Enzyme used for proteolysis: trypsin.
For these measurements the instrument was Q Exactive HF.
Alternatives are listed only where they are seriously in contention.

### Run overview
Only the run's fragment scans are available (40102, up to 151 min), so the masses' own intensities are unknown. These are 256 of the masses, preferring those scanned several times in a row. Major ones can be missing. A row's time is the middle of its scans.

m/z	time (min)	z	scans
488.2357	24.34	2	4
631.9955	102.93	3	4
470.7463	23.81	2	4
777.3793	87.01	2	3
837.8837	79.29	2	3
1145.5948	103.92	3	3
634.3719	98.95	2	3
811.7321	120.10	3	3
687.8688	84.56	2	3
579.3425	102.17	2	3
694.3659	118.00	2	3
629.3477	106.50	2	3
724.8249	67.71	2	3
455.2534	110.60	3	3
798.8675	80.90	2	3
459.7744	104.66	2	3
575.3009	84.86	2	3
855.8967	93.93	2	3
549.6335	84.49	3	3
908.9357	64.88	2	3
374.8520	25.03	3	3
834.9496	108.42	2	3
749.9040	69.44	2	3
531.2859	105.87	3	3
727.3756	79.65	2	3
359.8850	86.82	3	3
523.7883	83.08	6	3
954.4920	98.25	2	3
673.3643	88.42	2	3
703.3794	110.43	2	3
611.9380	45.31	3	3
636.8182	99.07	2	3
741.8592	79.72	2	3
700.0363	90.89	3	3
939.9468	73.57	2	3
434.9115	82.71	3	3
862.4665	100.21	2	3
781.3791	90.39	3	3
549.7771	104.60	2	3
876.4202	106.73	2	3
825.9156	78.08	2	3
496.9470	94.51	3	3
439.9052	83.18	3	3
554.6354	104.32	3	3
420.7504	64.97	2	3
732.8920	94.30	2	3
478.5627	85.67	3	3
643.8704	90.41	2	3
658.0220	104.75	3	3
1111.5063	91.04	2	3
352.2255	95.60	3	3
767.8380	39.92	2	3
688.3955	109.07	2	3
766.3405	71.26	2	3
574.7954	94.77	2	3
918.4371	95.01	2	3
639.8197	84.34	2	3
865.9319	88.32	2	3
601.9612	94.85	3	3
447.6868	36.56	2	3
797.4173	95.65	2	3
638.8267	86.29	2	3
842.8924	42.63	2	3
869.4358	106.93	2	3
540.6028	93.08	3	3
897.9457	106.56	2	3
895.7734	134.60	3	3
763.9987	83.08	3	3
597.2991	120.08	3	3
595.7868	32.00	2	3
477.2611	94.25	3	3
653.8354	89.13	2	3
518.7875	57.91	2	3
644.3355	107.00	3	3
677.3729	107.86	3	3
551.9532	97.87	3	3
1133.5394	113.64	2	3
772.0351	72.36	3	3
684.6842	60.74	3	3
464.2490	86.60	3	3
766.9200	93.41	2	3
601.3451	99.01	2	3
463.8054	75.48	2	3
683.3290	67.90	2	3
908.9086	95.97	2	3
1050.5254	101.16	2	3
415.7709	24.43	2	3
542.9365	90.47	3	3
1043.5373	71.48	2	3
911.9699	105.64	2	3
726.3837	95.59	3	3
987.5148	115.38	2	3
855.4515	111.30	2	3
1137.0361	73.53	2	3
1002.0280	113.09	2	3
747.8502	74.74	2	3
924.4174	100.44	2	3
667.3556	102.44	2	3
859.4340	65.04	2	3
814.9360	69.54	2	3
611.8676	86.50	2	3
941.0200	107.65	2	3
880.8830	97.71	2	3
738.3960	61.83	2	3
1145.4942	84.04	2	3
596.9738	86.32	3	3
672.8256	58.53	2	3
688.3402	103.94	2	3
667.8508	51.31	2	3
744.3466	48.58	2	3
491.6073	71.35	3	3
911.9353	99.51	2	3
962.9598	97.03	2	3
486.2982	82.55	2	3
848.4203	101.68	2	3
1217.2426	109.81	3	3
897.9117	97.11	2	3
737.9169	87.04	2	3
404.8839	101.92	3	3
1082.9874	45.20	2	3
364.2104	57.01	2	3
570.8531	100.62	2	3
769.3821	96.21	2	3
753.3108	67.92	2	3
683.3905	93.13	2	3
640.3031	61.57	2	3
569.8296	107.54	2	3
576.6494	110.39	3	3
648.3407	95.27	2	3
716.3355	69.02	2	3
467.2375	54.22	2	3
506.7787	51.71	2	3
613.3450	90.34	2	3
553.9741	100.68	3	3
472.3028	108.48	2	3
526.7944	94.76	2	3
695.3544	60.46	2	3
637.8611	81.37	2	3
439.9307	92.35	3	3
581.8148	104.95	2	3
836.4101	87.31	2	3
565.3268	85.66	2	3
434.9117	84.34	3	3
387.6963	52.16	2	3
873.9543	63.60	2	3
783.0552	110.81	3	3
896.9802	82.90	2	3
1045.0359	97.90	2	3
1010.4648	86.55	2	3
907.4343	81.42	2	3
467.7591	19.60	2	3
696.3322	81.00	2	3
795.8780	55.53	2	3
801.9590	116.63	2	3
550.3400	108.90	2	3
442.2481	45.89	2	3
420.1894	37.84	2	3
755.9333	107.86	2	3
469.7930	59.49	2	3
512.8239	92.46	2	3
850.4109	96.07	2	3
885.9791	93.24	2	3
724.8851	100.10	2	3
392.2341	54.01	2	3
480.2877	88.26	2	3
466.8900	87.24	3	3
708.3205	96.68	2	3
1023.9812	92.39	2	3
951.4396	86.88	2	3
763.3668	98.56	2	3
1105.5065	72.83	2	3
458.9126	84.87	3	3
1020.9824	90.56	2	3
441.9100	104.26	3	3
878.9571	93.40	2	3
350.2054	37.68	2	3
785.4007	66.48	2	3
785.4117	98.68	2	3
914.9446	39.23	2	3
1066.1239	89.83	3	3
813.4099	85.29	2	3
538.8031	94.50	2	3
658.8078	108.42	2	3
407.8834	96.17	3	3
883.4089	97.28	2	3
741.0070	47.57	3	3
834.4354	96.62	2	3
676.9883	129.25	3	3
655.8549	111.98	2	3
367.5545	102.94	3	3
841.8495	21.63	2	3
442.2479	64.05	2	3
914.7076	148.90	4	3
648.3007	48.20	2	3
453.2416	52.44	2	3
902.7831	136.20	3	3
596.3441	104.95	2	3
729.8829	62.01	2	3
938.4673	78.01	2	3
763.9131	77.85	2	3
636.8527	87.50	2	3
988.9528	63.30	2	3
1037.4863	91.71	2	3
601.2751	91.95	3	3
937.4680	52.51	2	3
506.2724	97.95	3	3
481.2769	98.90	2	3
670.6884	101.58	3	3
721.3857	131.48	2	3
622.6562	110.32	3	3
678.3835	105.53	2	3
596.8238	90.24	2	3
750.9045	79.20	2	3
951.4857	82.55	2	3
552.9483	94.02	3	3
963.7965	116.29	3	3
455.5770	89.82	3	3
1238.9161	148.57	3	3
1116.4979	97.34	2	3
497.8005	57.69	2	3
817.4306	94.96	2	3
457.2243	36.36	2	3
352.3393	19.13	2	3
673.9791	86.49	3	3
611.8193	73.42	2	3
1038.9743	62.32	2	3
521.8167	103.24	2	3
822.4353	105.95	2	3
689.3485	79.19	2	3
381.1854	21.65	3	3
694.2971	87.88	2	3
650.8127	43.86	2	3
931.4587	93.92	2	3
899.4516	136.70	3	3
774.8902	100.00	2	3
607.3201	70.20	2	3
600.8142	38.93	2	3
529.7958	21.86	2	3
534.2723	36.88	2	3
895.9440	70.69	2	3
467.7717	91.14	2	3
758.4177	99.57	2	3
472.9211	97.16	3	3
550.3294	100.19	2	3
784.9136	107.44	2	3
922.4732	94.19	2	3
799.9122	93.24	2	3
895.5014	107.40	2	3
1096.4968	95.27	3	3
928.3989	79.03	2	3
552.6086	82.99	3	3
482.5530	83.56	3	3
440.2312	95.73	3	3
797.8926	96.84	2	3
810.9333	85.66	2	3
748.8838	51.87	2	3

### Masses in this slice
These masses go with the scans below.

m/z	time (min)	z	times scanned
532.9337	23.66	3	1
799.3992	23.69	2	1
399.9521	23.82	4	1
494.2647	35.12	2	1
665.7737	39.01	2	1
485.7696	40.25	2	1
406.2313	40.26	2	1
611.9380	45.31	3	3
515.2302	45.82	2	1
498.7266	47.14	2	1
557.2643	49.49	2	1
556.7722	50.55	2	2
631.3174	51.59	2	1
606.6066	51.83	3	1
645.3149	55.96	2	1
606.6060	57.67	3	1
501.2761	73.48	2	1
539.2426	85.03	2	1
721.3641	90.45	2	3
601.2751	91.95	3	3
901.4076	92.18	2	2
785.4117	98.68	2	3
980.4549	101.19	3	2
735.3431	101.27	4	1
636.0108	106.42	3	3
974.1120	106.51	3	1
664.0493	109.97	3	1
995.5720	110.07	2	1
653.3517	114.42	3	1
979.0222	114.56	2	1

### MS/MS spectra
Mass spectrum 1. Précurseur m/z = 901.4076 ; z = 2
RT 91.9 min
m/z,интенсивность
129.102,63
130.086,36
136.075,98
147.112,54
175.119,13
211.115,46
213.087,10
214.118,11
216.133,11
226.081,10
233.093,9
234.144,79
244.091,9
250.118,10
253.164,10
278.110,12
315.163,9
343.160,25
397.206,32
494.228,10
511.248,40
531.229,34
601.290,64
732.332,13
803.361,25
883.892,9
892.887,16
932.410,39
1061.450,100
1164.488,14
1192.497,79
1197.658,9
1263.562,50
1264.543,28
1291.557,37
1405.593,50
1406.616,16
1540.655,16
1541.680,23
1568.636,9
Sequence: IRDTDMAEEMVNYSK
Confidence: 99%
Not ruled out: nothing close
Peaks accounted for: 147.11 -> y1 +K | 234.14 -> y2 +S | 397.21 -> y3 +Y | 511.25 -> y4 +N | 601.29 -> b5 | 732.33 -> b6 +M | 803.36 -> b7 +A | 932.41 -> b8 +E | 1061.45 -> b9 +E | 531.23 -> b9²⁺ | 1192.50 -> b10 +M | 1291.56 -> b11 +V | 1405.59 -> b12 +N | 129.10 -> y1-H2O | 130.09 -> y1-NH3 | 216.13 -> y2-H2O | 253.16 -> b2-NH3 | 1164.49 -> a10 | 1263.56 -> a11 | 892.89 -> precursor-NH3²⁺ | 214.12 -> internal-VN | 250.12 -> internal-NY-CO | 278.11 -> internal-NY | 136.08 -> Imm-Y

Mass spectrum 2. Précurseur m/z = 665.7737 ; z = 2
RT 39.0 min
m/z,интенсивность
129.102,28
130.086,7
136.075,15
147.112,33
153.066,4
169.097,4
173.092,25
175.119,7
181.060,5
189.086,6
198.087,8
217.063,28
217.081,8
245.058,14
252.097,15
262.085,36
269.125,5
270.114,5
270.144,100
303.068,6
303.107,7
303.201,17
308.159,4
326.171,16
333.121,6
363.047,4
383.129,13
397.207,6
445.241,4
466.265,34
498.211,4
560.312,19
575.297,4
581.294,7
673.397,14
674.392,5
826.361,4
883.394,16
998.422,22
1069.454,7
Sequence: M(+15.99)NADGNMDYGVK
Confidence: 99%
Not ruled out: nothing close
Peaks accounted for: 147.11 -> y1 +K | 303.20 -> y3 +GV | 466.27 -> y4 +Y | 581.29 -> y5 +D | 883.39 -> y8 +GNM | 998.42 -> y9 +D | 1069.45 -> y10 +A | 262.09 -> b2 +M(+15.99)N | 333.12 -> b3 +A | 129.10 -> y1-H2O | 130.09 -> y1-NH3 | 198.09 -> b2-CH4SO | 245.06 -> b2-NH3 | 269.13 -> b3-CH4SO | 136.08 -> Imm-Y

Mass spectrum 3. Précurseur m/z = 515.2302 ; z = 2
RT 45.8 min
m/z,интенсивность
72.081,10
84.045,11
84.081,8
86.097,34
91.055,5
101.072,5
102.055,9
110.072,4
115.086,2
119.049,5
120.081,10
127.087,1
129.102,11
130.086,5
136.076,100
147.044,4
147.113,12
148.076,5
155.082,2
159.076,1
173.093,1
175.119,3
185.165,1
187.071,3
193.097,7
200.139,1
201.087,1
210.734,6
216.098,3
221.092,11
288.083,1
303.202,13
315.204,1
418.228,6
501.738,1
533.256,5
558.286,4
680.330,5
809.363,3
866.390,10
Sequence: YGEFDDGVK
Confidence: 99%
Not ruled out: nothing close
Peaks accounted for: 147.11 -> y1 +K | 303.20 -> y3 +GV | 418.23 -> y4 +D | 533.26 -> y5 +D | 680.33 -> y6 +F | 809.36 -> y7 +E | 866.39 -> y8 +G | 221.09 -> b2 +YG | 129.10 -> y1-H2O | 130.09 -> y1-NH3 | 193.10 -> a2 | 159.08 -> internal-GE-CO | 187.07 -> internal-GE | 288.08 -> internal-DDG | 72.08 -> Imm-V | 84.05 -> Imm-E-H2O | 84.08 -> Imm-K-NH3 | 102.06 -> Imm-E | 120.08 -> Imm-F | 136.08 -> Imm-Y

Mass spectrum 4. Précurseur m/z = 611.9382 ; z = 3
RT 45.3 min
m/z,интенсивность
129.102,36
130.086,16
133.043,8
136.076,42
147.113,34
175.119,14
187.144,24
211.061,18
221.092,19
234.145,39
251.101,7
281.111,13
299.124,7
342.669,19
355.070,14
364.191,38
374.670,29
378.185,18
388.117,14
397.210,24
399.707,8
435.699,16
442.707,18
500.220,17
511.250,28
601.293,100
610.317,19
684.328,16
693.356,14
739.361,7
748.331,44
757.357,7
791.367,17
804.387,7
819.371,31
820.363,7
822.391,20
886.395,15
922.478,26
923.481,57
Relative to scan 1, the neutral mass is about 31.99 Da heavier. Recurring here: scan 1's b5, y1, y2, y3 and y4.
Sequence: IRDTDM(+15.99)AEEM(+15.99)VNYSK
Confidence: 99%
Not ruled out: nothing close
Peaks accounted for: 147.11 -> y1 +K | 234.15 -> y2 +S | 397.21 -> y3 +Y | 511.25 -> y4 +N | 610.32 -> y5 +V | 757.36 -> y6 +M(+15.99) | 886.40 -> y7 +E | 601.29 -> b5 | 748.33 -> b6 +M(+15.99) | 374.67 -> b6²⁺ | 819.37 -> b7 +A | 129.10 -> y1-H2O | 130.09 -> y1-NH3 | 693.36 -> y6-CH4SO | 684.33 -> b6-CH4SO | 791.37 -> a7 | 251.10 -> internal-YS | 136.08 -> Imm-Y

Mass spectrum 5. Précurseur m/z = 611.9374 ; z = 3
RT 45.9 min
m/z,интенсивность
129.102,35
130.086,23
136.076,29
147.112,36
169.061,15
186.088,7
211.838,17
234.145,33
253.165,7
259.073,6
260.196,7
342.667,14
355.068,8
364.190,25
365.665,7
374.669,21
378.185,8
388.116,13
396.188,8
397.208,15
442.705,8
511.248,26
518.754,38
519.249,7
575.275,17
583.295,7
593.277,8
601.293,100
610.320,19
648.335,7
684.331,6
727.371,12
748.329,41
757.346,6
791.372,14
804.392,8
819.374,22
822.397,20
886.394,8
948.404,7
Same precursor as scan 4. The peaks in common include that scan's b7, y1, y2, y3, y4, y5, y6 and y7.
Sequence: IRDTDM(+15.99)AEEM(+15.99)VNYSK
Confidence: 99%
Not ruled out: nothing close
Peaks accounted for: 147.11 -> y1 +K | 234.15 -> y2 +S | 397.21 -> y3 +Y | 511.25 -> y4 +N | 610.32 -> y5 +V | 757.35 -> y6 +M(+15.99) | 886.39 -> y7 +E | 601.29 -> b5 | 748.33 -> b6 +M(+15.99) | 374.67 -> b6²⁺ | 819.37 -> b7 +A | 948.40 -> b8 +E | 129.10 -> y1-H2O | 130.09 -> y1-NH3 | 822.40 -> y7-CH4SO | 253.17 -> b2-NH3 | 684.33 -> b6-CH4SO | 365.67 -> b6-H2O²⁺ | 791.37 -> a7 | 136.08 -> Imm-Y

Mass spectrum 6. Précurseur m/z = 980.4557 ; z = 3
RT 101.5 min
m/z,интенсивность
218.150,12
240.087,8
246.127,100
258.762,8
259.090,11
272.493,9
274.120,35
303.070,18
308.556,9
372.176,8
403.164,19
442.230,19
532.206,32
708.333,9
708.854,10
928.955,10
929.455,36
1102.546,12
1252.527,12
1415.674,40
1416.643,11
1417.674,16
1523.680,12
Sequence: C(+57.02)IEEIGTYDPTKDPSEYHVNEELAK with an M+2 precursor
Confidence: 90%
Not ruled out: nothing close
Peaks accounted for: 218.15 -> y2 +AK | 1102.55 -> y9 | 1415.67 -> y12 +PSE | 708.33 -> y12²⁺ | 928.96 -> y16²⁺ | 274.12 -> b2 +C(+57.02)I | 403.16 -> b3 +E | 532.21 -> b4 +E | 246.13 -> a2 | 259.09 -> internal-EE | 372.18 -> internal-IEE | 442.23 -> internal-DPTK | 929.46 -> y16²⁺+i

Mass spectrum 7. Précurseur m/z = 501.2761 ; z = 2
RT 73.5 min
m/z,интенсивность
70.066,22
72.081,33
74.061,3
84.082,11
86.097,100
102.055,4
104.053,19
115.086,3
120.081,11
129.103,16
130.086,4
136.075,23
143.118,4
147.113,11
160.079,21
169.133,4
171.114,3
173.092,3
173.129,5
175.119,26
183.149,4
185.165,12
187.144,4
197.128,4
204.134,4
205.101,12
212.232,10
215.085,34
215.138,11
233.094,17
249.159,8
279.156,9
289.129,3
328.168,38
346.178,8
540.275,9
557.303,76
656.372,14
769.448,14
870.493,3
Sequence: MTLVPLGDR
Confidence: 99%
Not ruled out: nothing close
Peaks accounted for: 175.12 -> y1 +R | 557.30 -> y5 | 279.16 -> y5²⁺ | 656.37 -> y6 +V | 769.45 -> y7 +L | 870.49 -> y8 +T | 233.09 -> b2 +MT | 346.18 -> b3 +L | 540.28 -> y5-NH3 | 215.09 -> b2-H2O | 328.17 -> b3-H2O | 205.10 -> a2 | 143.12 -> internal-LG-CO | 169.13 -> internal-VP-CO | 171.11 -> internal-LG | 187.14 -> internal-TL-CO | 197.13 -> internal-VP | 215.14 -> internal-TL | 70.07 -> Imm-P | 72.08 -> Imm-V | 74.06 -> Imm-T | 86.10 -> Imm-L/I | 104.05 -> Imm-M

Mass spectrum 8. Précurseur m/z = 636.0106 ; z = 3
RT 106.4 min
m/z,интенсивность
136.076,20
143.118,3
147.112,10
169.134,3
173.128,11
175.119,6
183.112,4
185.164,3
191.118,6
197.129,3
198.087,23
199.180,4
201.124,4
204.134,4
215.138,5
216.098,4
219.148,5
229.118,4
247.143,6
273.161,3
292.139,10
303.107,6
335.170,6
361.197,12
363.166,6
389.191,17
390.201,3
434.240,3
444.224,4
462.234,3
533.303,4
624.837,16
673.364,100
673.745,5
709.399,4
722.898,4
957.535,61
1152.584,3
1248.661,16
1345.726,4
Sequence: none found

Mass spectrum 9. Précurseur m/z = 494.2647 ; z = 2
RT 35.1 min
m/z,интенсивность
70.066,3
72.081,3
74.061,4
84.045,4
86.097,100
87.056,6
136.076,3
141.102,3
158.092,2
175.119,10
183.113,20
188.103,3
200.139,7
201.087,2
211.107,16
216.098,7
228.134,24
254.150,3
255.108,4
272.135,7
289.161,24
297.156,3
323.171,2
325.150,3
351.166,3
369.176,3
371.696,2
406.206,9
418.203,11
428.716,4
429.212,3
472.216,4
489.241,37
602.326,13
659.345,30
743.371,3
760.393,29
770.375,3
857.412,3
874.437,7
Sequence: LNTGLAENR
Confidence: 99%
Not ruled out: nothing close
Peaks accounted for: 175.12 -> y1 +R | 289.16 -> y2 +N | 418.20 -> y3 +E | 489.24 -> y4 +A | 602.33 -> y5 +L | 659.35 -> y6 +G | 760.39 -> y7 +T | 874.44 -> y8 +N | 228.13 -> b2 +LN | 158.09 -> y1-NH3 | 272.14 -> y2-NH3 | 472.22 -> y4-NH3 | 743.37 -> y7-NH3 | 371.70 -> y7-H2O²⁺ | 857.41 -> y8-NH3 | 428.72 -> y8-H2O²⁺ | 429.21 -> y8-NH3²⁺ | 211.11 -> b2-NH3 | 369.18 -> b4-NH3 | 200.14 -> a2 | 188.10 -> internal-NT-CO | 201.09 -> internal-AE | 216.10 -> internal-NT | 74.06 -> Imm-T | 84.05 -> Imm-E-H2O | 86.10 -> Imm-L/I | 87.06 -> Imm-N

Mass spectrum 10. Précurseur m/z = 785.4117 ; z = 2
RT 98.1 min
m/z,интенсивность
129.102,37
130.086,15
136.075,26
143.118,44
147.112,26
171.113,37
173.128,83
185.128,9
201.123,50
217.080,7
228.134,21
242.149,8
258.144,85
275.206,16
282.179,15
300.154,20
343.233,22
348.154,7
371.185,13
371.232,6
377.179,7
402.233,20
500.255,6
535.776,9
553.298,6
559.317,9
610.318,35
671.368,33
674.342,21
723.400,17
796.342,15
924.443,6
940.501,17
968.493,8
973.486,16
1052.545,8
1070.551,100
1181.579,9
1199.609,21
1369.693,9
Sequence: SLGLEPSYLGYDKK
Confidence: 99%
Not ruled out: nothing close
Peaks accounted for: 147.11 -> y1 +K | 275.21 -> y2 +K | 553.30 -> y4 +YD | 610.32 -> y5 +G | 723.40 -> y6 +L | 973.49 -> y8 +SY | 1070.55 -> y9 +P | 535.78 -> y9²⁺ | 1199.61 -> y10 +E | 1369.69 -> y12 +GL | 201.12 -> b2 +SL | 258.14 -> b3 +G | 371.23 -> b4 +L | 129.10 -> y1-H2O | 130.09 -> y1-NH3 | 1052.55 -> y9-H2O | 1181.58 -> y10-H2O | 173.13 -> a2 | 343.23 -> a4 | 143.12 -> internal-LG-CO | 171.11 -> internal-LG | 300.15 -> internal-GLE | 348.15 -> internal-PSY | 136.08 -> Imm-Y

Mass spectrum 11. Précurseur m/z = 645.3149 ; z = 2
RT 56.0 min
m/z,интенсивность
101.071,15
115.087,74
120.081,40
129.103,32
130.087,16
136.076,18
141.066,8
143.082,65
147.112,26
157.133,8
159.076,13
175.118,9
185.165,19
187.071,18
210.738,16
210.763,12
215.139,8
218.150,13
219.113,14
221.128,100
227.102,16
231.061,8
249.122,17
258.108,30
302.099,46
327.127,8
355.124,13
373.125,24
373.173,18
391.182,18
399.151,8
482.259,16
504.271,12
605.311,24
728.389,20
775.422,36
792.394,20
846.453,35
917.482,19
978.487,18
Sequence: AADDAAGLTIS(+27.99)EK
Confidence: 90%
Not ruled out: nothing close
Peaks accounted for: 147.11 -> y1 +K | 391.18 -> y3 +S(+27.99)E | 504.27 -> y4 +I | 605.31 -> y5 +T | 775.42 -> y7 +GL | 846.45 -> y8 +A | 917.48 -> y9 +A | 143.08 -> b2 +AA | 258.11 -> b3 +D | 129.10 -> y1-H2O | 130.09 -> y1-NH3 | 373.17 -> y3-H2O | 355.12 -> b4-H2O | 115.09 -> a2 | 159.08 -> internal-AD-CO | 187.07 -> internal-AD | 215.14 -> internal-LT | 231.06 -> internal-DD | 302.10 -> internal-ADD

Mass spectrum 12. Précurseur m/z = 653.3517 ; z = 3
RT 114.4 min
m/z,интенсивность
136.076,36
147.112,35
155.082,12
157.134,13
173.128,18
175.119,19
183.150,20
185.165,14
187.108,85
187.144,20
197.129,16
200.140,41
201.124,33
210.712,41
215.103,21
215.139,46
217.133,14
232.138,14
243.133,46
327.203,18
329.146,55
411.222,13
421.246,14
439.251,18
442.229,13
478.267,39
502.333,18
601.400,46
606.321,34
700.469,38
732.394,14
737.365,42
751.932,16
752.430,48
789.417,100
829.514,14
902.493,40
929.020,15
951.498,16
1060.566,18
Sequence: DVNIVDIQGTIGSTAQIGR with an M+1 precursor
Confidence: 99%
Not ruled out: nothing close
Peaks accounted for: 175.12 -> y1 +R | 232.14 -> y2 +G | 732.39 -> y7 | 789.42 -> y8 +G | 902.49 -> y9 +I | 1060.57 -> y11 +GT | 215.10 -> b2 +DV | 329.15 -> b3 +N | 442.23 -> b4 +I | 187.11 -> a2 | 327.20 -> internal-VNI

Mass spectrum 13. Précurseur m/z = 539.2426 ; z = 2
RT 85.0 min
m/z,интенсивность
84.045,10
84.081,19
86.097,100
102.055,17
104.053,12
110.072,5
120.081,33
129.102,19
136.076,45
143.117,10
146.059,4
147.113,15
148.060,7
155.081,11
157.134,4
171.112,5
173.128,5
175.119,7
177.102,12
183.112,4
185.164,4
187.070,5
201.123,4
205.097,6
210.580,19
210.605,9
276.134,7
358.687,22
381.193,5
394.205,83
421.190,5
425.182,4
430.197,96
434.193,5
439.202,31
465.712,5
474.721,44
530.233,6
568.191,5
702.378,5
Sequence: unidentified

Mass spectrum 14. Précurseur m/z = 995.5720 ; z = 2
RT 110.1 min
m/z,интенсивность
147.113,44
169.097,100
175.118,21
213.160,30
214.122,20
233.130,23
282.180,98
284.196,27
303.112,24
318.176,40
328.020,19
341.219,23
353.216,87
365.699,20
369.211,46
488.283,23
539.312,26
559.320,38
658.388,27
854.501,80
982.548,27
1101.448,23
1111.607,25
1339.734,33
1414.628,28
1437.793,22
Sequence: LSPAIAVGAVEGAPVVAAVNGK
Confidence: 90%
Not ruled out: nothing close
Peaks accounted for: 147.11 -> y1 +K | 318.18 -> y3 +NG | 488.28 -> y5 +AV | 559.32 -> y6 +A | 658.39 -> y7 +V | 854.50 -> y9 +PV | 1111.61 -> y12 +EGA | 1437.79 -> y16 | 369.21 -> b4 | 341.22 -> a4 | 282.18 -> internal-PAI | 284.20 -> internal-IAV | 353.22 -> internal-PAIA

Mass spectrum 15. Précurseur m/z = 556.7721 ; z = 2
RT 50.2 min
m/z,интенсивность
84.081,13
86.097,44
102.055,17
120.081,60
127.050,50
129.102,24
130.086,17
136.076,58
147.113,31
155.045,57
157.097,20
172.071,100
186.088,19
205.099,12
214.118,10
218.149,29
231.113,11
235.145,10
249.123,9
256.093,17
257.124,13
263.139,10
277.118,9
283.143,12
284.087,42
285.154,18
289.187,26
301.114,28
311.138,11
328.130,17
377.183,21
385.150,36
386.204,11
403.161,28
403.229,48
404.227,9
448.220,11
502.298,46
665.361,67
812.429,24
Sequence: GNEFYVNAAK
Confidence: 99%
Not ruled out: nothing close
Peaks accounted for: 147.11 -> y1 +K | 218.15 -> y2 +A | 289.19 -> y3 +A | 403.23 -> y4 +N | 502.30 -> y5 +V | 665.36 -> y6 +Y | 812.43 -> y7 +F | 172.07 -> b2 +GN | 301.11 -> b3 +E | 129.10 -> y1-H2O | 130.09 -> y1-NH3 | 386.20 -> y4-NH3 | 155.05 -> b2-NH3 | 284.09 -> b3-NH3 | 186.09 -> internal-NA | 214.12 -> internal-VN | 235.15 -> internal-YV-CO | 249.12 -> internal-EF-CO | 257.12 -> internal-NAA | 263.14 -> internal-YV | 277.12 -> internal-EF | 283.14 -> internal-FY-CO | 285.15 -> internal-VNA | 311.14 -> internal-FY | 377.18 -> internal-YVN | 448.22 -> internal-YVNA | 84.08 -> Imm-K-NH3 | 102.06 -> Imm-E | 120.08 -> Imm-F | 136.08 -> Imm-Y

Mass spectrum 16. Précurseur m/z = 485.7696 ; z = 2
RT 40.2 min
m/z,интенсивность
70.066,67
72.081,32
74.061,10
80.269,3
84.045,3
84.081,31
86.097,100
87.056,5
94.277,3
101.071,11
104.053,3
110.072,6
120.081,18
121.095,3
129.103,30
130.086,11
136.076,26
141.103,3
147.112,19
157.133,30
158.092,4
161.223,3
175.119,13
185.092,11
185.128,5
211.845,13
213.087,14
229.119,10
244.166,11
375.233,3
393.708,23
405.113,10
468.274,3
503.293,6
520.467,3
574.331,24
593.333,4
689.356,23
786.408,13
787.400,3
Sequence: ALPDAQTVR
Confidence: 95%
Not ruled out: nothing close
Peaks accounted for: 175.12 -> y1 +R | 375.23 -> y3 +TV | 503.29 -> y4 +Q | 574.33 -> y5 +A | 689.36 -> y6 +D | 786.41 -> y7 +P | 393.71 -> y7²⁺ | 185.13 -> b2 +AL | 158.09 -> y1-NH3 | 157.13 -> a2 | 185.09 -> internal-PD-CO | 213.09 -> internal-PD | 70.07 -> Imm-P | 72.08 -> Imm-V | 74.06 -> Imm-T | 84.05 -> Imm-Q-NH3 | 86.10 -> Imm-L/I | 101.07 -> Imm-Q

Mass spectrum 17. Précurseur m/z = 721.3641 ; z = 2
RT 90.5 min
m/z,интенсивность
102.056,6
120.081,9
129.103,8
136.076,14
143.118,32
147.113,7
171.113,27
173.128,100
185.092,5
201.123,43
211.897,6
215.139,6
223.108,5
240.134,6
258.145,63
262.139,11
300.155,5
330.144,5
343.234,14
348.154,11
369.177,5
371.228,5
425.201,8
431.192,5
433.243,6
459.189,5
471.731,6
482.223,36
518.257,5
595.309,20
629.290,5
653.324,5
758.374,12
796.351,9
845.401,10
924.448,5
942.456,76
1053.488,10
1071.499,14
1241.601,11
Against scan 10, the neutral mass is about 128.10 Da lighter. Recurring here: that scan's b2, b3, b4 and y1. Moved by the same mass: scan 10's y4 to 425.20 (y3 here), y5 to 482.22 (y4 here), y6 to 595.31 (y5 here), y8 to 845.40 (y7 here), y9 to 942.46 (y8 here).
Sequence: SLGLEPSYLGYDK
Confidence: 99%
Not ruled out: nothing close
Peaks accounted for: 147.11 -> y1 +K | 262.14 -> y2 +D | 425.20 -> y3 +Y | 482.22 -> y4 +G | 595.31 -> y5 +L | 758.37 -> y6 +Y | 845.40 -> y7 +S | 942.46 -> y8 +P | 471.73 -> y8²⁺ | 1071.50 -> y9 +E | 1241.60 -> y11 +GL | 201.12 -> b2 +SL | 258.15 -> b3 +G | 371.23 -> b4 +L | 129.10 -> y1-H2O | 924.45 -> y8-H2O | 1053.49 -> y9-H2O | 240.13 -> b3-H2O | 173.13 -> a2 | 343.23 -> a4 | 143.12 -> internal-LG-CO | 171.11 -> internal-LG | 185.09 -> internal-PS | 300.16 -> internal-GLE | 330.14 -> internal-PSY-H2O | 348.15 -> internal-PSY | 518.26 -> internal-PSYLG | 102.06 -> Imm-E | 136.08 -> Imm-Y

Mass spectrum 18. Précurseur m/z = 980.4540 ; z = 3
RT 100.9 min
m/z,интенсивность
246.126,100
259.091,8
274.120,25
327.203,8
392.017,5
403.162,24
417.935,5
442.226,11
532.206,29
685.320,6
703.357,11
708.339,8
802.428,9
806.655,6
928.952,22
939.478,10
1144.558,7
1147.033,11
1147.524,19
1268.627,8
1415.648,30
Sequence: C(+57.02)IEEIGTYDPTKDPSEYHVNEELAK with an M+2 precursor
Confidence: 90%
Not ruled out: nothing close
Peaks accounted for: 703.36 -> y6 | 802.43 -> y7 +V | 939.48 -> y8 +H | 1415.65 -> y12 | 708.34 -> y12²⁺ | 928.95 -> y16²⁺ | 1147.03 -> y20²⁺ | 274.12 -> b2 +C(+57.02)I | 403.16 -> b3 +E | 532.21 -> b4 +E | 246.13 -> a2 | 259.09 -> internal-EE | 327.20 -> internal-PTK | 442.23 -> internal-DPTK

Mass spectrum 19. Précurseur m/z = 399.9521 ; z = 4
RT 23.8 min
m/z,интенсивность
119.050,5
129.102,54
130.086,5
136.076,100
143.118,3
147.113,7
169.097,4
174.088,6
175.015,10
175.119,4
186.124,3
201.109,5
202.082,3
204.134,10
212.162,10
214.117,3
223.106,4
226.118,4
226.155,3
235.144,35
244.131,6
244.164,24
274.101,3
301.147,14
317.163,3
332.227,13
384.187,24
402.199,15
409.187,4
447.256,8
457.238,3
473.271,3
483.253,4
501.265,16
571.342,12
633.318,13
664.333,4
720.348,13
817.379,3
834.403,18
Sequence: KGDTVYVNSGEDKGK
Confidence: 99%
Not ruled out: nothing close
Peaks accounted for: 147.11 -> y1 +K | 204.13 -> y2 +G | 332.23 -> y3 +K | 447.26 -> y4 +D | 633.32 -> y6 +GE | 317.16 -> y6²⁺ | 720.35 -> y7 +S | 834.40 -> y8 +N | 186.12 -> b2 +KG | 301.15 -> b3 +D | 402.20 -> b4 +T | 501.27 -> b5 +V | 664.33 -> b6 +Y | 129.10 -> y1-H2O | 130.09 -> y1-NH3 | 817.38 -> y8-NH3 | 409.19 -> y8-NH3²⁺ | 169.10 -> b2-NH3 | 384.19 -> b4-H2O | 483.25 -> b5-H2O | 473.27 -> a5 | 174.09 -> internal-NS-CO | 202.08 -> internal-NS | 214.12 -> internal-VN | 244.13 -> internal-DK | 274.10 -> internal-GDT | 136.08 -> Imm-Y

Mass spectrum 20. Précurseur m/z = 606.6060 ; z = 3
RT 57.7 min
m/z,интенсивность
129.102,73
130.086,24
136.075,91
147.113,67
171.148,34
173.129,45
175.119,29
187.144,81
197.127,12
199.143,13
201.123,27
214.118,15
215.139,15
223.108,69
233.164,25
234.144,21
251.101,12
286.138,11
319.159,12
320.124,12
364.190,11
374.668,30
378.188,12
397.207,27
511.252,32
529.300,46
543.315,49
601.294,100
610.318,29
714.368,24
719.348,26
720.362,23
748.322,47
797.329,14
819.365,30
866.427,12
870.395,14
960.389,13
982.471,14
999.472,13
Against scan 5, the neutral mass is about 15.99 Da lighter. Shared peaks include that scan's b6, b6²⁺, b7, y1, y2, y3, y4 and y5. Shifted by that mass: that scan's y7 to 870.40.
Sequence: IRDTDM(+15.99)AEEMVNYSK
Confidence: 99%
Not ruled out: nothing close
Peaks accounted for: 147.11 -> y1 +K | 234.14 -> y2 +S | 397.21 -> y3 +Y | 511.25 -> y4 +N | 610.32 -> y5 +V | 870.40 -> y7 +EM | 601.29 -> b5 | 748.32 -> b6 +M(+15.99) | 374.67 -> b6²⁺ | 819.37 -> b7 +A | 129.10 -> y1-H2O | 130.09 -> y1-NH3 | 214.12 -> internal-VN | 223.11 -> internal-YS-CO | 251.10 -> internal-YS | 136.08 -> Imm-Y

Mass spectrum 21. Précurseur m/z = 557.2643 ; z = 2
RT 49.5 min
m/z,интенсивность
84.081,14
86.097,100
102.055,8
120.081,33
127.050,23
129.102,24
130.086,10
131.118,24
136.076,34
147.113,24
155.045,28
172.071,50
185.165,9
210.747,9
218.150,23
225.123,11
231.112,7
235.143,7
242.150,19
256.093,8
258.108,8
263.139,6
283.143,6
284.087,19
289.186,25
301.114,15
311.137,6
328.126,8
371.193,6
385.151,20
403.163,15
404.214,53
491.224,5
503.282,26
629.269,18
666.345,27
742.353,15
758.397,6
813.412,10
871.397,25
Relative to scan 15, this peptide measures about 0.98 Da heavier. The peaks in common include that scan's b2, b3, y1, y2 and y3. Moved by the same mass: that scan's y4 to 404.21, y5 to 503.28, y6 to 666.35, y7 to 813.41.
Sequence: GNEFYVN(+0.98)AAK
Confidence: 99%
Not ruled out: nothing close
Peaks accounted for: 147.11 -> y1 +K | 218.15 -> y2 +A | 289.19 -> y3 +A | 404.21 -> y4 +N(+0.98) | 503.28 -> y5 +V | 666.35 -> y6 +Y | 813.41 -> y7 +F | 172.07 -> b2 +GN | 301.11 -> b3 +E | 129.10 -> y1-H2O | 130.09 -> y1-NH3 | 155.05 -> b2-NH3 | 284.09 -> b3-NH3 | 235.14 -> internal-YV-CO | 258.11 -> internal-N(+0.98)AA | 263.14 -> internal-YV | 283.14 -> internal-FY-CO | 311.14 -> internal-FY | 84.08 -> Imm-K-NH3 | 102.06 -> Imm-E | 120.08 -> Imm-F | 136.08 -> Imm-Y

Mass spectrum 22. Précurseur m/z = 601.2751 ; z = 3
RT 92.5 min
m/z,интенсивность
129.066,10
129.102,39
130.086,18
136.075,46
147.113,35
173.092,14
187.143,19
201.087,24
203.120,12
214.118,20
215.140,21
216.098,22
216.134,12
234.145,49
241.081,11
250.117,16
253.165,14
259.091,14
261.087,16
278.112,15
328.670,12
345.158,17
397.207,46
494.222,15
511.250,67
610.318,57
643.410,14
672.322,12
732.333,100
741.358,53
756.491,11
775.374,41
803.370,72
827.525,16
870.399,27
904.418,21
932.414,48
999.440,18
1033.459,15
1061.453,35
Same neutral mass as scan 1, in a different charge state. Shared peaks include that scan's b6, b7, b8, b9, y1, y2, y3 and y4.
Sequence: IRDTDMAEEMVNYSK
Confidence: 99%
Not ruled out: nothing close
Peaks accounted for: 147.11 -> y1 +K | 234.15 -> y2 +S | 397.21 -> y3 +Y | 511.25 -> y4 +N | 610.32 -> y5 +V | 741.36 -> y6 +M | 870.40 -> y7 +E | 999.44 -> y8 +E | 732.33 -> b6 | 803.37 -> b7 +A | 932.41 -> b8 +E | 1061.45 -> b9 +E | 129.10 -> y1-H2O | 130.09 -> y1-NH3 | 216.13 -> y2-H2O | 494.22 -> y4-NH3 | 253.17 -> b2-NH3 | 775.37 -> a7 | 904.42 -> a8 | 1033.46 -> a9 | 173.09 -> internal-AE-CO | 201.09 -> internal-AE | 214.12 -> internal-VN | 241.08 -> internal-EE-H2O | 250.12 -> internal-NY-CO | 259.09 -> internal-EE | 261.09 -> internal-EM | 278.11 -> internal-NY | 345.16 -> internal-MVN | 136.08 -> Imm-Y

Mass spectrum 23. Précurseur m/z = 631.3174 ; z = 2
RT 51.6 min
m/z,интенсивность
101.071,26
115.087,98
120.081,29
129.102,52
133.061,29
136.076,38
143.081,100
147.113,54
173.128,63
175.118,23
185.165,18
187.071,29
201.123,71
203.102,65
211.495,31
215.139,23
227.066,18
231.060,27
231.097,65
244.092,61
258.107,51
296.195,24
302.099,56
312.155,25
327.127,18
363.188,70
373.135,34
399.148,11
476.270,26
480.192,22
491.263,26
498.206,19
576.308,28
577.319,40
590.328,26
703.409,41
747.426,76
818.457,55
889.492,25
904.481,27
Against scan 11, this peptide measures about 27.99 Da lighter. The peaks in common include that scan's b2, b3 and y1. Shifted by that mass: that scan's y3 to 363.19, y4 to 476.27, y5 to 577.32, y7 to 747.43, y8 to 818.46.
Sequence: AADDAAGLTISEK
Confidence: 99%
Not ruled out: nothing close
Peaks accounted for: 147.11 -> y1 +K | 363.19 -> y3 +SE | 476.27 -> y4 +I | 577.32 -> y5 +T | 747.43 -> y7 +GL | 818.46 -> y8 +A | 889.49 -> y9 +A | 143.08 -> b2 +AA | 258.11 -> b3 +D | 373.14 -> b4 +D | 129.10 -> y1-H2O | 115.09 -> a2 | 302.10 -> internal-ADD

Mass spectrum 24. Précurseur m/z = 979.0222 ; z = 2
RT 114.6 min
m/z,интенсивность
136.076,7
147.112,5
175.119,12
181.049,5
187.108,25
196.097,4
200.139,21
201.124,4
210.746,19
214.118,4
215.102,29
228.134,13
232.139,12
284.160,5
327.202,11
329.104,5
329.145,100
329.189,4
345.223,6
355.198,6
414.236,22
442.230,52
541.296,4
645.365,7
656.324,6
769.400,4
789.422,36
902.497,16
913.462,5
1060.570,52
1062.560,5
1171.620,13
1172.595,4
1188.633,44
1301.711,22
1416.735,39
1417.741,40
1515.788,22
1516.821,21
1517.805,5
Sequence: DVNIVDIQGTIGSTAQIGR
Confidence: 99%
Not ruled out: nothing close
Peaks accounted for: 175.12 -> y1 +R | 232.14 -> y2 +G | 345.22 -> y3 +I | 645.37 -> y6 +TAQ | 789.42 -> y8 +GS | 902.50 -> y9 +I | 1060.57 -> y11 +GT | 1188.63 -> y12 +Q | 1301.71 -> y13 +I | 1416.74 -> y14 +D | 1515.79 -> y15 +V | 215.10 -> b2 +DV | 329.15 -> b3 +N | 442.23 -> b4 +I | 541.30 -> b5 +V | 656.32 -> b6 +D | 769.40 -> b7 +I | 1171.62 -> y12-NH3 | 187.11 -> a2 | 414.24 -> a4 | 200.14 -> internal-NI-CO | 214.12 -> internal-VN | 228.13 -> internal-NI | 327.20 -> internal-VNI | 1417.74 -> y14+i

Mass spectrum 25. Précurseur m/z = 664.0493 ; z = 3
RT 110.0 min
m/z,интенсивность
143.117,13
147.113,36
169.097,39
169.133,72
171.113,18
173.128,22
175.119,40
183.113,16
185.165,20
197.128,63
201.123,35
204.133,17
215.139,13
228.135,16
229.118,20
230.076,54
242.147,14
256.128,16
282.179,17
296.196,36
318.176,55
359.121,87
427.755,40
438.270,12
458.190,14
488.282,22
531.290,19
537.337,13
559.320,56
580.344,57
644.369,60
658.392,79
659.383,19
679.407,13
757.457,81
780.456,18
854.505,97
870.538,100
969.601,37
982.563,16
The same neutral mass as scan 14, at another charge and at about the same time. Recurring here: scan 14's y1, y3, y5, y6, y7 and y9.
Sequence: LSPAIAVGAVEGAPVVAAVNGK
Confidence: 99%
Not ruled out: nothing close
Peaks accounted for: 147.11 -> y1 +K | 204.13 -> y2 +G | 318.18 -> y3 +N | 488.28 -> y5 +AV | 559.32 -> y6 +A | 658.39 -> y7 +V | 757.46 -> y8 +V | 854.51 -> y9 +P | 427.76 -> y9²⁺ | 982.56 -> y11 +GA | 201.12 -> b2 +LS | 780.46 -> b9 | 183.11 -> b2-H2O | 173.13 -> a2 | 143.12 -> internal-AV-CO | 169.10 -> internal-PA | 169.13 -> internal-PV-CO | 171.11 -> internal-AV | 197.13 -> internal-PV | 228.14 -> internal-AVG | 229.12 -> internal-VE | 242.15 -> internal-VAA | 256.13 -> internal-SPA | 282.18 -> internal-PAI | 296.20 -> internal-PVV | 438.27 -> internal-PVVAA | 537.34 -> internal-PVVAAV

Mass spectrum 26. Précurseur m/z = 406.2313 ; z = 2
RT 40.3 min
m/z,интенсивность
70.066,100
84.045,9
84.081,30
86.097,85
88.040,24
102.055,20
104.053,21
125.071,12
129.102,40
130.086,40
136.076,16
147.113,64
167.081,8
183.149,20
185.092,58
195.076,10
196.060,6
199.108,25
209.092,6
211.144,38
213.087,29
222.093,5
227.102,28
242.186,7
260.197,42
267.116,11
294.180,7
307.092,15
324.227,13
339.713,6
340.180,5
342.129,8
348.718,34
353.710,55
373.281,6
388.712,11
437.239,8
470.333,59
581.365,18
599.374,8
Sequence: DPEPIIK
Confidence: 99%
Not ruled out: nothing close
Peaks accounted for: 147.11 -> y1 +K | 260.20 -> y2 +I | 373.28 -> y3 +I | 470.33 -> y4 +P | 599.37 -> y5 +E | 348.72 -> y6²⁺ +P | 213.09 -> b2 +DP | 342.13 -> b3 +E | 129.10 -> y1-H2O | 130.09 -> y1-NH3 | 242.19 -> y2-H2O | 581.37 -> y5-H2O | 339.71 -> y6-H2O²⁺ | 195.08 -> b2-H2O | 88.04 -> a1 | 185.09 -> a2 | 183.15 -> internal-PI-CO | 199.11 -> internal-PE-CO | 209.09 -> internal-PE-H2O | 211.14 -> internal-PI | 227.10 -> internal-PE | 324.23 -> internal-PII | 437.24 -> internal-PEPI | 70.07 -> Imm-P | 84.05 -> Imm-E-H2O | 84.08 -> Imm-K-NH3 | 86.10 -> Imm-L/I | 102.06 -> Imm-E

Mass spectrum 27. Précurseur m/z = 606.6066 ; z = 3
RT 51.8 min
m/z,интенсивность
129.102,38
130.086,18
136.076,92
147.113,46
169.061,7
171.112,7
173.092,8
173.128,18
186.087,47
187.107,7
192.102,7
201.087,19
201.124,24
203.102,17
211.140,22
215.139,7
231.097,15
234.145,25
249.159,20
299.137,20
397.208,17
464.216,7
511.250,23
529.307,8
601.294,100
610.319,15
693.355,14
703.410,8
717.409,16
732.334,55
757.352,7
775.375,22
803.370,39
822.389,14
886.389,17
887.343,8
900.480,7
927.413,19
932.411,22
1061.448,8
Same precursor as scan 20, but 6 min earlier. A modification may sit on another residue here, which would move the fragments between the two sites. Recurring here: that scan's b5, y1, y2, y3, y4 and y5.
Sequence: IRDTDMAEEM(+15.99)VNYSK
Confidence: 99%
Not ruled out: nothing close
Peaks accounted for: 147.11 -> y1 +K | 234.15 -> y2 +S | 397.21 -> y3 +Y | 511.25 -> y4 +N | 610.32 -> y5 +V | 757.35 -> y6 +M(+15.99) | 886.39 -> y7 +E | 601.29 -> b5 | 732.33 -> b6 +M | 803.37 -> b7 +A | 932.41 -> b8 +E | 1061.45 -> b9 +E | 129.10 -> y1-H2O | 130.09 -> y1-NH3 | 693.36 -> y6-CH4SO | 775.38 -> a7 | 173.09 -> internal-AE-CO | 201.09 -> internal-AE | 464.22 -> internal-VNYS | 136.08 -> Imm-Y

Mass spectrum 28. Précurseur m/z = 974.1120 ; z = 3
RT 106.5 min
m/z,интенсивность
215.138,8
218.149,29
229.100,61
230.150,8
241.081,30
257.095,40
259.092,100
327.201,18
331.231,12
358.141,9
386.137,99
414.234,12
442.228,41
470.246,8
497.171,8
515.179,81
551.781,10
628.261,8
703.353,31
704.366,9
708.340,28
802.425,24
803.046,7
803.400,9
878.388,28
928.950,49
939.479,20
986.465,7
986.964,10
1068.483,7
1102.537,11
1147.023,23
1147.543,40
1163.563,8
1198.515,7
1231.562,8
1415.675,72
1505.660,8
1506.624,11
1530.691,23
Sequence: C(+39.99)IEEIGTYDPTKDPSEYHVNEELAK
Confidence: 75%
Not ruled out: nothing close
Peaks accounted for: 218.15 -> y2 +AK | 331.23 -> y3 +L | 703.35 -> y6 +NEE | 802.43 -> y7 +V | 939.48 -> y8 +H | 470.25 -> y8²⁺ | 1102.54 -> y9 +Y | 551.78 -> y9²⁺ | 1415.68 -> y12 +PSE | 708.34 -> y12²⁺ | 1530.69 -> y13 +D | 928.95 -> y16²⁺ +PTK | 986.47 -> y17²⁺ +D | 1147.02 -> y20²⁺ +GTY | 257.10 -> b2 +C(+39.99)I | 386.14 -> b3 +E | 515.18 -> b4 +E | 628.26 -> b5 +I | 1505.66 -> b13 | 497.17 -> b4-H2O | 229.10 -> a2 | 358.14 -> a3 | 230.15 -> internal-TK | 241.08 -> internal-EE-H2O | 259.09 -> internal-EE | 327.20 -> internal-PTK | 442.23 -> internal-DPTK | 986.96 -> y17²⁺+i

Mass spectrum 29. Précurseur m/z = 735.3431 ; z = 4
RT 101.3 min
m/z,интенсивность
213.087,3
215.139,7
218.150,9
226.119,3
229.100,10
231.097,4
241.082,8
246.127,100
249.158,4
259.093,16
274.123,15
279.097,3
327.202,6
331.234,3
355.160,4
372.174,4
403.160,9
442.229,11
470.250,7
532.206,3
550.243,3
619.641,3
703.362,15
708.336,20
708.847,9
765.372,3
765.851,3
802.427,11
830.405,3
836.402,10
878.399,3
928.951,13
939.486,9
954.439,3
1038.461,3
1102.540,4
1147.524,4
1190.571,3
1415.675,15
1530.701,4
Sequence: C(+57.02)IEEIGTYDPTKDPSEYHVNEELAK with an M+1 precursor
Confidence: 99%
Not ruled out: nothing close
Peaks accounted for: 218.15 -> y2 +AK | 331.23 -> y3 +L | 703.36 -> y6 +NEE | 802.43 -> y7 +V | 939.49 -> y8 +H | 470.25 -> y8²⁺ | 1102.54 -> y9 +Y | 1415.68 -> y12 +PSE | 708.34 -> y12²⁺ | 1530.70 -> y13 +D | 765.85 -> y13²⁺ | 928.95 -> y16²⁺ +PTK | 619.64 -> y16³⁺ | 274.12 -> b2 +C(+57.02)I | 403.16 -> b3 +E | 532.21 -> b4 +E | 246.13 -> a2 | 213.09 -> internal-DP | 231.10 -> internal-EE-CO | 241.08 -> internal-EE-H2O | 259.09 -> internal-EE | 279.10 -> internal-YD | 327.20 -> internal-PTK | 372.17 -> internal-IEE | 442.23 -> internal-DPTK

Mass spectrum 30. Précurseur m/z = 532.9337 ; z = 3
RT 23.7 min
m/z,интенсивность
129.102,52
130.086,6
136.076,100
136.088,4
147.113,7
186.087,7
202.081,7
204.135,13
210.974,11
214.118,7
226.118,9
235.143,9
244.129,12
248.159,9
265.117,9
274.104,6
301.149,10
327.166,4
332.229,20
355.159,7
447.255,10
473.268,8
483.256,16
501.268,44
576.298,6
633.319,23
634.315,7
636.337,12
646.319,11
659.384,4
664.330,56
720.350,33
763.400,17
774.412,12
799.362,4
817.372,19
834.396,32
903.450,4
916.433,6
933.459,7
Same neutral mass as scan 19, in a different charge state and at about the same time. The peaks in common include that scan's b6, y1, y2, y3, y4, y6, y7 and y8.
Sequence: KGDTVYVNSGEDKGK
Confidence: 99%
Not ruled out: nothing close
Peaks accounted for: 147.11 -> y1 +K | 204.14 -> y2 +G | 332.23 -> y3 +K | 447.26 -> y4 +D | 576.30 -> y5 +E | 633.32 -> y6 +G | 720.35 -> y7 +S | 834.40 -> y8 +N | 933.46 -> y9 +V | 301.15 -> b3 +KGD | 501.27 -> b5 +TV | 664.33 -> b6 +Y | 763.40 -> b7 +V | 129.10 -> y1-H2O | 130.09 -> y1-NH3 | 817.37 -> y8-NH3 | 916.43 -> y9-NH3 | 483.26 -> b5-H2O | 646.32 -> b6-H2O | 473.27 -> a5 | 636.34 -> a6 | 202.08 -> internal-NS | 214.12 -> internal-VN | 244.13 -> internal-DK | 274.10 -> internal-GDT | 136.08 -> Imm-Y

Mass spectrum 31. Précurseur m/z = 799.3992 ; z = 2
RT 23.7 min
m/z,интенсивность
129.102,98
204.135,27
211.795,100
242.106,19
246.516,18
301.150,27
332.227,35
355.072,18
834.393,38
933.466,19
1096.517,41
Sequence: KGDTVYVNSGEDKGK with an M+1 precursor
Confidence: 90%
Not ruled out: nothing close
Peaks accounted for: 204.14 -> y2 +GK | 332.23 -> y3 +K | 834.39 -> y8 | 933.47 -> y9 +V | 1096.52 -> y10 +Y | 301.15 -> b3 +KGD | 129.10 -> y1-H2O

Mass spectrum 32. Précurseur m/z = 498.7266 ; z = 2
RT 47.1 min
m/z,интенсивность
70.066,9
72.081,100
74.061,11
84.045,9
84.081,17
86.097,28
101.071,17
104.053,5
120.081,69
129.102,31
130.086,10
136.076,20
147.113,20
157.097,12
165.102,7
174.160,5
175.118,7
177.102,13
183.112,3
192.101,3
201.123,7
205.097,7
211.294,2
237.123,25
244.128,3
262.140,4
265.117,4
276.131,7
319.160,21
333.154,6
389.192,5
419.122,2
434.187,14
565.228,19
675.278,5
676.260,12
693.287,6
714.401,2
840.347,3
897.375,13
Sequence: VGFQMDGDK
Confidence: 99%
Not ruled out: nothing close
Peaks accounted for: 147.11 -> y1 +K | 262.14 -> y2 +D | 319.16 -> y3 +G | 434.19 -> y4 +D | 565.23 -> y5 +M | 693.29 -> y6 +Q | 840.35 -> y7 +F | 897.38 -> y8 +G | 157.10 -> b2 +VG | 130.09 -> y1-NH3 | 244.13 -> y2-H2O | 675.28 -> y6-H2O | 676.26 -> y6-NH3 | 129.10 -> a2 | 177.10 -> internal-GF-CO | 205.10 -> internal-GF | 333.15 -> internal-GFQ | 419.12 -> internal-MDGD | 72.08 -> Imm-V | 84.05 -> Imm-Q-NH3 | 84.08 -> Imm-K-NH3 | 101.07 -> Imm-Q | 104.05 -> Imm-M | 120.08 -> Imm-F

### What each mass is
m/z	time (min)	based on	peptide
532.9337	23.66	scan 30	KGDTVYVNSGEDKGK
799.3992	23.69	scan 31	KGDTVYVNSGEDKGK with an M+1 precursor
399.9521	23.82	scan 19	KGDTVYVNSGEDKGK
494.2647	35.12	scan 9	LNTGLAENR
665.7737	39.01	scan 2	M(+15.99)NADGNMDYGVK
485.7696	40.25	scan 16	ALPDAQTVR
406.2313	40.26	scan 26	DPEPIIK
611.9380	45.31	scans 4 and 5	IRDTDM(+15.99)AEEM(+15.99)VNYSK
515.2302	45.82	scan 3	YGEFDDGVK
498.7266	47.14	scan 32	VGFQMDGDK
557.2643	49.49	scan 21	GNEFYVN(+0.98)AAK
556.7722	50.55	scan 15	GNEFYVNAAK
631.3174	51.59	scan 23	AADDAAGLTISEK
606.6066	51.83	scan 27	IRDTDMAEEM(+15.99)VNYSK
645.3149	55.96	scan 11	AADDAAGLTIS(+27.99)EK
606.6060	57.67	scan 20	IRDTDM(+15.99)AEEMVNYSK
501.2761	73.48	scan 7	MTLVPLGDR
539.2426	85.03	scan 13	unlabelled
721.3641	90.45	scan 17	SLGLEPSYLGYDK
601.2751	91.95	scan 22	IRDTDMAEEMVNYSK
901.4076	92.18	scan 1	IRDTDMAEEMVNYSK
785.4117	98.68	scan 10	SLGLEPSYLGYDKK
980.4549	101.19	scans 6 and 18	C(+57.02)IEEIGTYDPTKDPSEYHVNEELAK with an M+2 precursor
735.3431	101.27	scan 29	C(+57.02)IEEIGTYDPTKDPSEYHVNEELAK with an M+1 precursor
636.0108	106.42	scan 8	unlabelled
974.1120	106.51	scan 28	C(+39.99)IEEIGTYDPTKDPSEYHVNEELAK (uncertain)
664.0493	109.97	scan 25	LSPAIAVGAVEGAPVVAAVNGK
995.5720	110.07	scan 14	LSPAIAVGAVEGAPVVAAVNGK
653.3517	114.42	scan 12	DVNIVDIQGTIGSTAQIGR with an M+1 precursor
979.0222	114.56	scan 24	DVNIVDIQGTIGSTAQIGR